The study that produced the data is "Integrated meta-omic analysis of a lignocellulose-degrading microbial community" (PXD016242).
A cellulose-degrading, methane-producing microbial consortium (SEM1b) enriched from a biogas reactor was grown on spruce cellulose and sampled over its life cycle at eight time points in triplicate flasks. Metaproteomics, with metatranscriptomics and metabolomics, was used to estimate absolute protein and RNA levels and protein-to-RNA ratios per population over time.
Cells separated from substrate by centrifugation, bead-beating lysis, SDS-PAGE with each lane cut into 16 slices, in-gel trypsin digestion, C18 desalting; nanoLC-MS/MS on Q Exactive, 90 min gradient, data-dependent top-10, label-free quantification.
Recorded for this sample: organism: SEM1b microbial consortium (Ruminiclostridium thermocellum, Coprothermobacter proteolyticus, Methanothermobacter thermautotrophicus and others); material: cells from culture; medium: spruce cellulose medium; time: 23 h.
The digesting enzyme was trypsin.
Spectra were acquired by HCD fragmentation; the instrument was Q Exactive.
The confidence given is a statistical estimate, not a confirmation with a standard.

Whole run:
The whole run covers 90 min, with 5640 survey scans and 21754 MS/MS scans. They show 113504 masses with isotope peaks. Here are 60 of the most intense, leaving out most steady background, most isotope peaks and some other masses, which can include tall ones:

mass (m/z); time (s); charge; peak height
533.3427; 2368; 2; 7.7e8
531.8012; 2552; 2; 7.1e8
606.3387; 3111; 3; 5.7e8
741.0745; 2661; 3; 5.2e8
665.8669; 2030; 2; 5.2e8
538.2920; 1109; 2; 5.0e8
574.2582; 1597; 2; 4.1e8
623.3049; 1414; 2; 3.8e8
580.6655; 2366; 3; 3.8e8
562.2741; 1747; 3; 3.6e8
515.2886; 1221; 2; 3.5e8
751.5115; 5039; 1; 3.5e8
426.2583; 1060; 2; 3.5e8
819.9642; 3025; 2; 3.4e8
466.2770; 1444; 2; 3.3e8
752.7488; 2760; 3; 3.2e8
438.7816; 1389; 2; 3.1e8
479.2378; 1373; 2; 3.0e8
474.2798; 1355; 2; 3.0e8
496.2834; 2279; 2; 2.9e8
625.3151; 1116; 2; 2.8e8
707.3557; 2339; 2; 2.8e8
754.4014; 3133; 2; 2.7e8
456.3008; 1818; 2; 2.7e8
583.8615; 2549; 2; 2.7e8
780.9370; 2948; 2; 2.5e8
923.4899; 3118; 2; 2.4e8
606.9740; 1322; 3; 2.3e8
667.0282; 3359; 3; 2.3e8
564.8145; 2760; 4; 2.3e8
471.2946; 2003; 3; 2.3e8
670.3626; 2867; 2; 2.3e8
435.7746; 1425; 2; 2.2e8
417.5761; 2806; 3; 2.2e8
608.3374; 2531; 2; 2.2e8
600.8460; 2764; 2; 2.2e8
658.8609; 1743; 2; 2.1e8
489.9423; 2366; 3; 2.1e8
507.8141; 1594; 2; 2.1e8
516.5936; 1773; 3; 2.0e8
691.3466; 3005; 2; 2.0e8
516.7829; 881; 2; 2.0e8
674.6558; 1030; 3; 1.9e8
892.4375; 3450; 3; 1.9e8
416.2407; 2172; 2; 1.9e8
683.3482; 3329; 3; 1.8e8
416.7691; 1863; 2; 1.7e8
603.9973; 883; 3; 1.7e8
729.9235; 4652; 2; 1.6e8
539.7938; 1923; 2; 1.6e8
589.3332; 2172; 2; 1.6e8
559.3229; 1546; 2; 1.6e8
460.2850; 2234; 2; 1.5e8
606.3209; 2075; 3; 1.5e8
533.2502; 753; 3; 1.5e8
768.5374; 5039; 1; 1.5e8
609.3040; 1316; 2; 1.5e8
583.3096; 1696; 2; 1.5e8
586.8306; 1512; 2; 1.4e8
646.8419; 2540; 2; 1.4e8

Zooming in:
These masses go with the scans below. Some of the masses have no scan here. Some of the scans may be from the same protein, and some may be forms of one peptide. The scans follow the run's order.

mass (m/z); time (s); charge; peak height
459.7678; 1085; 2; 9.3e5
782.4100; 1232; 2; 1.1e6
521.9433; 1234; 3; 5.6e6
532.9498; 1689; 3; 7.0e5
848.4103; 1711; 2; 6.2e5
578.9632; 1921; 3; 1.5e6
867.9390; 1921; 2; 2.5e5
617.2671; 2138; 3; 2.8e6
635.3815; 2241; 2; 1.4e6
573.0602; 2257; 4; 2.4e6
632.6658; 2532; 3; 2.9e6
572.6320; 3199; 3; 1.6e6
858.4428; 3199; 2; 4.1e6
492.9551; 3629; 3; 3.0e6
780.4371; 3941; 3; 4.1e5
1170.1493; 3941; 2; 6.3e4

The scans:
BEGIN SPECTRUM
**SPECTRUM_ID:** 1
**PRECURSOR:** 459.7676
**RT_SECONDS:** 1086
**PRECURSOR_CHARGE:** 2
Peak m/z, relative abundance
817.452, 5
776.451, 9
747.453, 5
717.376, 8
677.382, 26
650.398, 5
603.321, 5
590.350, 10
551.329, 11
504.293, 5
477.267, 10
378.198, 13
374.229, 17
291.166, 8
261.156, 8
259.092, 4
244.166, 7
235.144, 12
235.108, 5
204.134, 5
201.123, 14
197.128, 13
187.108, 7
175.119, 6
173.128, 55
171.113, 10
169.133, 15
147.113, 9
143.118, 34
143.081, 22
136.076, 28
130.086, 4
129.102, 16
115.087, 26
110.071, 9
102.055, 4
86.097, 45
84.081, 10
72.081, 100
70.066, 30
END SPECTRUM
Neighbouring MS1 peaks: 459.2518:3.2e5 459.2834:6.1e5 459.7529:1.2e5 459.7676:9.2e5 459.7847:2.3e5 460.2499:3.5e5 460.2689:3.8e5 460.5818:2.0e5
Assigned peaks:
| m/z | ion |
|---|---|
| 147.113 | y1 +K |
| 204.134 | y2 +G |
| 291.166 | y3 +S |
| 378.198 | y4 +S |
| 477.267 | y5 +V |
| 590.350 | y6 +L |
| 677.382 | y7 +S |
| 776.451 | y8 +V |
| 143.081 | b2 +AA |
| 129.102 | y1-18 |
| 130.086 | y1-17 |
| 187.108 | y2-17 |
| 115.087 | a2 |
| 143.118 | internal AV-28 |
| 171.113 | internal AV |
| 173.128 | internal SL-28 |
| 201.123 | internal SL |
| 72.081 | imm(V) |
| 84.081 | imm(K-17) |
| 86.097 | imm(L/I) |
Rank 1: AAVSLVSSGK [99%]
Source protein: Phosphate butyryltransferase (ptb2, B5YA15, Coprothermobacter proteolyticus)

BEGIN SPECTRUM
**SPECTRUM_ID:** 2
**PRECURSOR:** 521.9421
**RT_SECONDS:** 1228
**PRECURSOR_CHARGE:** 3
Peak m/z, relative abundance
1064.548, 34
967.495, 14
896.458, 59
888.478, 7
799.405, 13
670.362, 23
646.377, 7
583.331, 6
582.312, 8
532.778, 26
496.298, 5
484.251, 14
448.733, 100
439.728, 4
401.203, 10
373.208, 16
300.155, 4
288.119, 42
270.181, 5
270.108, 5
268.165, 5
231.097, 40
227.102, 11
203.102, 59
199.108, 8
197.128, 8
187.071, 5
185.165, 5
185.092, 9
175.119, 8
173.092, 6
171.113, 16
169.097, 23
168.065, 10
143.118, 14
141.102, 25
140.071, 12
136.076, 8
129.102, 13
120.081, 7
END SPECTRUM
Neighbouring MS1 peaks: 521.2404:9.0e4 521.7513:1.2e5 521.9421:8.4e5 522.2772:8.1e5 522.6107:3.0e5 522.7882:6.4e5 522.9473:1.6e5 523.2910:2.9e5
Assigned peaks:
| m/z | ion |
|---|---|
| 175.119 | y1 +R |
| 496.298 | y4 +HAI |
| 583.331 | y5 +S |
| 670.362 | y6 +S |
| 799.405 | y7 +E |
| 896.458 | y8 +P |
| 448.733 | y8(2+) |
| 967.495 | y9 +A |
| 484.251 | y9(2+) |
| 1064.548 | y10 +P |
| 532.778 | y10(2+) |
| 582.312 | y11(2+) +V |
| 231.097 | b2 +TE |
| 288.119 | b3 +G |
| 401.203 | b4 +I |
| 439.728 | y8-18(2+) |
| 270.108 | b3-18 |
| 203.102 | a2 |
| 373.208 | a4 |
| 141.102 | internal PA-28 |
| 143.118 | internal GI-28 |
| 169.097 | internal PA |
| 171.113 | internal GI |
| 187.071 | internal EG |
| 197.128 | internal VP |
| 199.108 | internal PE-28 |
| 227.102 | internal PE |
| 268.165 | internal VPA |
| 270.181 | internal GIV |
| 300.155 | internal EGI |
Rank 1: TEGIVPAPESSHAIR [99%]
Source protein: Tryptophan synthase beta chain (trpB, A3DER4, Acetivibrio thermocellus)

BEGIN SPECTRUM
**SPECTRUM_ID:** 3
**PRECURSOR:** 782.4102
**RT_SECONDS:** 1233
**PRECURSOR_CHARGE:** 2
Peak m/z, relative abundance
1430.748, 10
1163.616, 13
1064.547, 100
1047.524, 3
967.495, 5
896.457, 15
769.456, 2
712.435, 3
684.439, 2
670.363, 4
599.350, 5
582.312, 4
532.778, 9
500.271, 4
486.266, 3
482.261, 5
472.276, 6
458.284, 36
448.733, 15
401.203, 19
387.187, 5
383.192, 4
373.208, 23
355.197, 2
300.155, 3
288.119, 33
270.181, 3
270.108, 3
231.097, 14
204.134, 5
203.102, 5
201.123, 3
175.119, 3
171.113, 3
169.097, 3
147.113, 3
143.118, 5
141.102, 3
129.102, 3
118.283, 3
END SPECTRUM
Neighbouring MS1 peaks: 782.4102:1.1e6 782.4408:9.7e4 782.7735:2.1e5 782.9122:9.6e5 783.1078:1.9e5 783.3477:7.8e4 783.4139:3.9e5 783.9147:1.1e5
Same neutral mass as scan 2, in a different charge state and at about the same time. Recurring here: that scan's y1, y6, y8, y8(2+), y9, y10, y10(2+) and y11(2+).
Assigned peaks:
| m/z | ion |
|---|---|
| 175.119 | y1 +R |
| 670.363 | y6 |
| 896.457 | y8 +PE |
| 448.733 | y8(2+) |
| 967.495 | y9 +A |
| 1064.547 | y10 +P |
| 532.778 | y10(2+) |
| 1163.616 | y11 +V |
| 582.312 | y11(2+) |
| 231.097 | b2 +TE |
| 288.119 | b3 +G |
| 401.203 | b4 +I |
| 500.271 | b5 +V |
| 1047.524 | y10-17 |
| 270.108 | b3-18 |
| 383.192 | b4-18 |
| 482.261 | b5-18 |
| 203.102 | a2 |
| 373.208 | a4 |
| 472.276 | a5 |
| 141.102 | internal PA-28 |
| 143.118 | internal GI-28 |
| 169.097 | internal PA |
| 171.113 | internal GI |
| 270.181 | internal GIV |
| 300.155 | internal EGI |
Rank 1: TEGIVPAPESSHAIR [99%]
Source protein: Tryptophan synthase beta chain (trpB, A3DER4, Acetivibrio thermocellus)

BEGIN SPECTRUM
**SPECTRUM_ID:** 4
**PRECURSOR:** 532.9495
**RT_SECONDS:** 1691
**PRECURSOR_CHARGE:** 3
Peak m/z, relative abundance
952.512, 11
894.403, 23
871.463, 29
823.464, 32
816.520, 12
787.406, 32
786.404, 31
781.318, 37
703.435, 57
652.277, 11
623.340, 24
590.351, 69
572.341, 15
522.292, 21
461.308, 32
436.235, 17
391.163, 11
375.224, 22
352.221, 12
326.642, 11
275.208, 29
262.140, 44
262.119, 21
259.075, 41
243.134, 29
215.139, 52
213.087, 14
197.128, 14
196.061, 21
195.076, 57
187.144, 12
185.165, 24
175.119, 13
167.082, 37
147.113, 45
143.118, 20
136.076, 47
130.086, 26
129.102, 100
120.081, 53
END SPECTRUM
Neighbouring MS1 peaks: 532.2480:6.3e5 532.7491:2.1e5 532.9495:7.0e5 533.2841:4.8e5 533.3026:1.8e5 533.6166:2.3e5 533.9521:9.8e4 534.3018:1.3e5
Assigned peaks:
| m/z | ion |
|---|---|
| 147.113 | y1 +K |
| 275.208 | y2 +K |
| 461.308 | y4 +SV |
| 590.351 | y5 +E |
| 703.435 | y6 +L |
| 352.221 | y6(2+) |
| 816.520 | y7 +L |
| 652.277 | b5 |
| 326.642 | b5(2+) |
| 781.318 | b6 +E |
| 391.163 | b6(2+) |
| 894.403 | b7 +L |
| 129.102 | y1-18 |
| 130.086 | y1-17 |
| 572.341 | y5-18 |
| 120.081 | imm(F) |
Rank 1: M[+15.9949]KNFDELLESVKK [99%]
Source protein: Phosphate butyryltransferase (ptb2, B5YA15, Coprothermobacter proteolyticus)

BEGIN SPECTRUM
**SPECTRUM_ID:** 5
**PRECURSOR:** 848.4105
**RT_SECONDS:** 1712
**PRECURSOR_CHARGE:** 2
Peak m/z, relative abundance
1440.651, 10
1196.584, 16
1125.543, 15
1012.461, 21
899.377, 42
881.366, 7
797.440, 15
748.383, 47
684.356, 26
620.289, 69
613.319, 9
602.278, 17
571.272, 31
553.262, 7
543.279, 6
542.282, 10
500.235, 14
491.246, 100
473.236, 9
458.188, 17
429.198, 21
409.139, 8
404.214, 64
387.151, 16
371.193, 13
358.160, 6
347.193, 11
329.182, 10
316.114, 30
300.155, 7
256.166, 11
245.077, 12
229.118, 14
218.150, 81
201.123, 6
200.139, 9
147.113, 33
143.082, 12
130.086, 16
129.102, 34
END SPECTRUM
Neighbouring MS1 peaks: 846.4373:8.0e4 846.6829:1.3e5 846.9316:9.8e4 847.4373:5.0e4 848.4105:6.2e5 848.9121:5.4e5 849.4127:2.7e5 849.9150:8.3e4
Assigned peaks:
| m/z | ion |
|---|---|
| 147.113 | y1 +K |
| 218.150 | y2 +A |
| 347.193 | y3 +E |
| 404.214 | y4 +G |
| 491.246 | y5 +S |
| 620.289 | y6 +E |
| 748.383 | y7 +K |
| 899.377 | y8 +C[+47.9847] |
| 1012.461 | y9 +L |
| 1125.543 | y10 +L |
| 1196.584 | y11 +A |
| 1440.651 | y13 +DE |
| 143.082 | b2 +AA |
| 256.166 | b3 +I |
| 371.193 | b4 +D |
| 500.235 | b5 +E |
| 571.272 | b6 +A |
| 684.356 | b7 +L |
| 797.440 | b8 +L |
| 129.102 | y1-18 |
| 130.086 | y1-17 |
| 200.139 | y2-18 |
| 201.123 | y2-17 |
| 329.182 | y3-18 |
| 473.236 | y5-18 |
| 602.278 | y6-18 |
| 881.366 | y8-18 |
| 553.262 | b6-18 |
| 543.279 | a6 |
| 229.118 | internal ID |
| 245.077 | internal DE |
| 300.155 | internal AID |
| 316.114 | internal DEA |
| 358.160 | internal IDE |
| 409.139 | internal C[+47.9847]KE |
| 429.198 | internal AIDE |
Rank 1: AAIDEALLC[+47.9847]KESGEAK [90%]
Source protein: Tryptophan synthase beta chain (trpB, A3DER4, Acetivibrio thermocellus)

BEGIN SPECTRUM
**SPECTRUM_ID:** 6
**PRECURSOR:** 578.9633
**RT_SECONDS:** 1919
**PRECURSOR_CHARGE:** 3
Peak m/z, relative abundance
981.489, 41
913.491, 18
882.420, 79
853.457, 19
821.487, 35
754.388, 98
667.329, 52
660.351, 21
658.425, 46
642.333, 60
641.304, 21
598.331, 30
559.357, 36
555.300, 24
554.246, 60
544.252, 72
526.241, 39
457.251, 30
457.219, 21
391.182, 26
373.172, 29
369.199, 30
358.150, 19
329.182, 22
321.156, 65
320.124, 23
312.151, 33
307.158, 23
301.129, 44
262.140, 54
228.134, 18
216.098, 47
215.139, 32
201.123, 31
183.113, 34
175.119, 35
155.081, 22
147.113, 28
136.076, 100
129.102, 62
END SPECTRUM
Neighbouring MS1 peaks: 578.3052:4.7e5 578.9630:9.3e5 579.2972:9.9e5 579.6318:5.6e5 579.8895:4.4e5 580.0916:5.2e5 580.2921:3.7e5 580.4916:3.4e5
Assigned peaks:
| m/z | ion |
|---|---|
| 147.113 | y1 +K |
| 262.140 | y2 +D |
| 391.182 | y3 +E |
| 554.246 | y4 +Y |
| 667.329 | y5 +L |
| 882.420 | y7 +SQ |
| 981.489 | y8 +V |
| 301.129 | b2 +YH |
| 358.150 | b3 +G |
| 457.219 | b4 +V |
| 544.252 | b5 +S |
| 641.304 | b6 +P |
| 321.156 | b6(2+) |
| 754.388 | b7 +I |
| 853.457 | b8 +V |
| 129.102 | y1-18 |
| 373.172 | y3-18 |
| 526.241 | b5-18 |
| 312.151 | b6-18(2+) |
| 216.098 | internal SQ |
| 329.182 | internal SQL |
| 136.076 | imm(Y) |
Rank 1: YHGVSPIVSQLYEDK [99%]
Source protein: Tryptophan synthase beta chain (trpB, A3DER4, Acetivibrio thermocellus)

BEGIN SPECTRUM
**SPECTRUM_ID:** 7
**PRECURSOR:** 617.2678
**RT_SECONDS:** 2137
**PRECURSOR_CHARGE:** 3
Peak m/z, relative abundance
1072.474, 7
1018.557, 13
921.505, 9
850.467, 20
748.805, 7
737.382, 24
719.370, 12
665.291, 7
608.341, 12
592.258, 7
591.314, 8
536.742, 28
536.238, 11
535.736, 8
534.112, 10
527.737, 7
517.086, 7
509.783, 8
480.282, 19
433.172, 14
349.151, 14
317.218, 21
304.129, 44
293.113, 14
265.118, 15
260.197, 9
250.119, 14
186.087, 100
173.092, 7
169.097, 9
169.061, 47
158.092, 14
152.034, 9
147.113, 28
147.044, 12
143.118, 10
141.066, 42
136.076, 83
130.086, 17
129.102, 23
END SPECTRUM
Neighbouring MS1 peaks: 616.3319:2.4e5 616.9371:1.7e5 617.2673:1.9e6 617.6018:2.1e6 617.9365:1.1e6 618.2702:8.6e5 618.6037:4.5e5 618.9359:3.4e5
Assigned peaks: no ion series assigned
Rank 1: no confident match

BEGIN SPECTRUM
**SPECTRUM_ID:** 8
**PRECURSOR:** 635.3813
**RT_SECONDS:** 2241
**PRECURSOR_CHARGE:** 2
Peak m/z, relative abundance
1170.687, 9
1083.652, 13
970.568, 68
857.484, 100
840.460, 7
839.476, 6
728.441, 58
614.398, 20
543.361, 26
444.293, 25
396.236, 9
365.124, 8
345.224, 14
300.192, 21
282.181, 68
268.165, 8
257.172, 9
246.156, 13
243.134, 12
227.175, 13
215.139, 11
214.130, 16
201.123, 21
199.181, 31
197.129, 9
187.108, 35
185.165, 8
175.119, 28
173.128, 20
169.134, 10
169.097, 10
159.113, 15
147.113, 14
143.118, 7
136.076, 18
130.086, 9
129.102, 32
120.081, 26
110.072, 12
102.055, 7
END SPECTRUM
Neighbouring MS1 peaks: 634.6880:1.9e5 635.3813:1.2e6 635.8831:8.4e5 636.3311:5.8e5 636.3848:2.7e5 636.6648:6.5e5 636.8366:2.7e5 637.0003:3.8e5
Assigned peaks:
| m/z | ion |
|---|---|
| 175.119 | y1 +R |
| 246.156 | y2 +A |
| 345.224 | y3 +V |
| 444.293 | y4 +V |
| 543.361 | y5 +V |
| 614.398 | y6 +A |
| 728.441 | y7 +N |
| 857.484 | y8 +E |
| 970.568 | y9 +I |
| 1083.652 | y10 +I |
| 1170.687 | y11 +S |
| 187.108 | b2 +VS |
| 300.192 | b3 +I |
| 839.476 | y8-18 |
| 840.460 | y8-17 |
| 169.097 | b2-18 |
| 282.181 | b3-18 |
| 159.113 | a2 |
| 173.128 | internal SI-28 |
| 199.181 | internal II-28 |
| 201.123 | internal SI |
| 215.139 | internal IE-28 |
| 227.175 | internal II |
| 243.134 | internal IE |
| 102.055 | imm(E) |
Rank 1: VSIIENAVVVAR [99%]
Source protein: Phosphate butyryltransferase (ptb2, B5YA15, Coprothermobacter proteolyticus)

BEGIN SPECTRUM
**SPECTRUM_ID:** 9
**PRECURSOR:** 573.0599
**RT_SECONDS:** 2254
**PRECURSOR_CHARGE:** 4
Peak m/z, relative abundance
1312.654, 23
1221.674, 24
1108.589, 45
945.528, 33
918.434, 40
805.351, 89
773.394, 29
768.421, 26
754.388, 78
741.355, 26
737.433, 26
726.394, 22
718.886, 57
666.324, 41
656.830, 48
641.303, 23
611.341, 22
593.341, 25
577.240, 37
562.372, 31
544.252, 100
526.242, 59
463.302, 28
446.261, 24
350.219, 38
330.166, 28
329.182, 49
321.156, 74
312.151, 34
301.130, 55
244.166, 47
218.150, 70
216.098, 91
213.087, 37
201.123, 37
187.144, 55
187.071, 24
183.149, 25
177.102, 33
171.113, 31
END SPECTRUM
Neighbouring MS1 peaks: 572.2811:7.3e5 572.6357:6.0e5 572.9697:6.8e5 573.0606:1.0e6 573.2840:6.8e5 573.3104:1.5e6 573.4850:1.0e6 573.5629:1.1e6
Compared with scan 6, the neutral mass is about 554.34 Da heavier. The peaks in common include that scan's b2, b5, b6, b6(2+) and b7. Shifted by that mass: that scan's y3 to 945.528 (y8 here), y4 to 1108.589 (y9 here), y5 to 1221.674 (y10 here).
Assigned peaks:
| m/z | ion |
|---|---|
| 218.150 | y2 +AK |
| 945.528 | y8 |
| 1108.589 | y9 +Y |
| 1221.674 | y10 +L |
| 611.341 | y10(2+) |
| 718.886 | y12(2+) +SQ |
| 768.421 | y13(2+) +V |
| 301.130 | b2 +YH |
| 544.252 | b5 +GVS |
| 641.303 | b6 +P |
| 321.156 | b6(2+) |
| 754.388 | b7 +I |
| 201.123 | y2-17 |
| 329.182 | y3-18 |
| 330.166 | y3-17 |
| 526.242 | b5-18 |
| 312.151 | b6-18(2+) |
| 726.394 | a7 |
| 216.098 | internal SQ |
Rank 1: YHGVSPIVSQLYEDKLIEAK [90%]
Source protein: Tryptophan synthase beta chain (trpB, A3DER4, Acetivibrio thermocellus)

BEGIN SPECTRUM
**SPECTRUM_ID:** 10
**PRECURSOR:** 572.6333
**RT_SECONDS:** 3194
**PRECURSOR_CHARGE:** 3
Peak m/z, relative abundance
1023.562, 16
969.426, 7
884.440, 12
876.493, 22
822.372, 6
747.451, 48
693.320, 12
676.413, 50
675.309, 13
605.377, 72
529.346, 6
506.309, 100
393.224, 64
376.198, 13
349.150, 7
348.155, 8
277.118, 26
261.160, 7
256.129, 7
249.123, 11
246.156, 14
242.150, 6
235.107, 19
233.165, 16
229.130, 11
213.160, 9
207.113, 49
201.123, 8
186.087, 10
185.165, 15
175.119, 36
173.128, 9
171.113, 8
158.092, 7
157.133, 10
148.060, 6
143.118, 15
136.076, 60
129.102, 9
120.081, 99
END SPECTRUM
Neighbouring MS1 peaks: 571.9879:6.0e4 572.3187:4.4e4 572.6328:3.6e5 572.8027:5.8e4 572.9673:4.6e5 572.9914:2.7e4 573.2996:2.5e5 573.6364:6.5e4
Assigned peaks:
| m/z | ion |
|---|---|
| 175.119 | y1 +R |
| 246.156 | y2 +A |
| 393.224 | y3 +F |
| 506.309 | y4 +I |
| 605.377 | y5 +V |
| 676.413 | y6 +A |
| 747.451 | y7 +A |
| 876.493 | y8 +E |
| 1023.562 | y9 +F |
| 235.107 | b2 +AY |
| 693.320 | b7 |
| 969.426 | b9 +FE |
| 158.092 | y1-17 |
| 229.130 | y2-17 |
| 376.198 | y3-17 |
| 675.309 | b7-18 |
| 822.372 | b8-18 |
| 207.113 | a2 |
| 143.118 | internal AV-28 |
| 171.113 | internal AV |
| 185.165 | internal VI-28 |
| 186.087 | internal GQ |
| 213.160 | internal VI |
| 233.165 | internal IF-28 |
| 242.150 | internal AAV |
| 249.123 | internal FE-28 |
| 261.160 | internal IF |
| 277.118 | internal FE |
| 348.155 | internal FEA |
| 349.150 | internal YGQ |
| 120.081 | imm(F) |
| 136.076 | imm(Y) |
Rank 1: AYGQSSVFEAAVIFAR [99%]
Source protein: Tryptophan synthase beta chain (trpB, A3DER4, Acetivibrio thermocellus)

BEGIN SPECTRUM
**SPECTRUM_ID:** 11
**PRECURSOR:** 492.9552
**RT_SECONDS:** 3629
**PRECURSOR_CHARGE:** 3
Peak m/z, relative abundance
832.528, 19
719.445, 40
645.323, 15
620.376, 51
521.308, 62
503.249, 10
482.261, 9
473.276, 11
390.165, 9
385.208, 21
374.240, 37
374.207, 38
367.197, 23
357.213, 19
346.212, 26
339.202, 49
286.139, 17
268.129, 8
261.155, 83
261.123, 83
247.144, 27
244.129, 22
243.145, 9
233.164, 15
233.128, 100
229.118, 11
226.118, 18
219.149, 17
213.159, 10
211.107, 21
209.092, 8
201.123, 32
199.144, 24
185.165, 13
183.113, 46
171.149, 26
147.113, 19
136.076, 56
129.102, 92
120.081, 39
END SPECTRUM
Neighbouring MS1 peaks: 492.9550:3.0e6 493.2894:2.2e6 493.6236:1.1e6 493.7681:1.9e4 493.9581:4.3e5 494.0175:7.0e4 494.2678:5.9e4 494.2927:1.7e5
Assigned peaks: no ion series assigned
Rank 1: unknown

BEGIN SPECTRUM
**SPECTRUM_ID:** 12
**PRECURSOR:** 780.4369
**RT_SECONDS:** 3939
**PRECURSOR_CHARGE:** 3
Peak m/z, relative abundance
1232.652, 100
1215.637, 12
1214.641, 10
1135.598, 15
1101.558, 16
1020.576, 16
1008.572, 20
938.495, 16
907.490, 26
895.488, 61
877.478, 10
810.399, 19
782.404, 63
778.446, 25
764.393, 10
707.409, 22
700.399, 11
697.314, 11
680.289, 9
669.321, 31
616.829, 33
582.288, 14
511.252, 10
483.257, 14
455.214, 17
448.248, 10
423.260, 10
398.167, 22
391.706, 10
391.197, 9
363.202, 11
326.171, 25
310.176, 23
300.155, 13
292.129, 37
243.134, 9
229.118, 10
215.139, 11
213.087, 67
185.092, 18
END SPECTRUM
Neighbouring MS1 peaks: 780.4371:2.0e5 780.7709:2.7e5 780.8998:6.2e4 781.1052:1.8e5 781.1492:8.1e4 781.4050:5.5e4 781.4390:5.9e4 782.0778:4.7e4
Assigned peaks:
| m/z | ion |
|---|---|
| 310.176 | y2 +YK |
| 423.260 | y3 +L |
| 707.409 | y6 +GNI |
| 778.446 | y7 +A |
| 907.490 | y8 +E |
| 1020.576 | y9 +I |
| 1135.598 | y10 +D |
| 1232.652 | y11 +P |
| 616.829 | y11(2+) |
| 185.092 | b2 +SP |
| 483.257 | b6 |
| 669.321 | b8 +AD |
| 782.404 | b9 +I |
| 895.488 | b10 +L |
| 1008.572 | b11 +L |
| 1214.641 | y11-18 |
| 764.393 | b9-18 |
| 877.478 | b10-18 |
| 213.087 | internal PD |
| 215.139 | internal IE-28 |
| 229.118 | internal DI |
| 243.134 | internal IE |
| 300.155 | internal ADI |
| 326.171 | internal PDI |
| 455.214 | internal PDIE |
| 1215.637 | y11-18+i |
Rank 1: SPVAGAADILLVPDIEAGNILYK [99%]
Source protein: Phosphate butyryltransferase (ptb2, B5YA15, Coprothermobacter proteolyticus)

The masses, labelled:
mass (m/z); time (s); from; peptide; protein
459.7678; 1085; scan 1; AAVSLVSSGK; ptb2
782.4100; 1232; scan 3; TEGIVPAPESSHAIR; trpB
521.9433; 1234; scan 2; TEGIVPAPESSHAIR; trpB
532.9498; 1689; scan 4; M[+15.9949]KNFDELLESVKK; ptb2
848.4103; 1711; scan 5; AAIDEALLC[+47.9847]KESGEAK; trpB
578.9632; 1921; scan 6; YHGVSPIVSQLYEDK; trpB
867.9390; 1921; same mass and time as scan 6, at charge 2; YHGVSPIVSQLYEDK; trpB
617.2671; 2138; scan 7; not assigned; -
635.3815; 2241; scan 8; VSIIENAVVVAR; ptb2
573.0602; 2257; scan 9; YHGVSPIVSQLYEDKLIEAK; trpB
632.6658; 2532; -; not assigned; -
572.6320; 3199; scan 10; AYGQSSVFEAAVIFAR; trpB
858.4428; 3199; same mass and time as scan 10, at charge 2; AYGQSSVFEAAVIFAR; trpB
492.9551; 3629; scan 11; not assigned; -
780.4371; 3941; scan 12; SPVAGAADILLVPDIEAGNILYK; ptb2
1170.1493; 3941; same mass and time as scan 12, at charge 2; SPVAGAADILLVPDIEAGNILYK; ptb2

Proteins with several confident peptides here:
- Scans 1, 4, 8 and 12: 4 peptides of Phosphate butyryltransferase (ptb2, B5YA15, Coprothermobacter proteolyticus). These scans cover residues 1-13, 81-90, 154-165 and 232-254 of its 303 residues.
- Scans 2, 3, 5, 6, 9 and 10: 5 peptides of Tryptophan synthase beta chain (trpB, A3DER4, Acetivibrio thermocellus). These scans cover residues 342-408 of its 454 residues.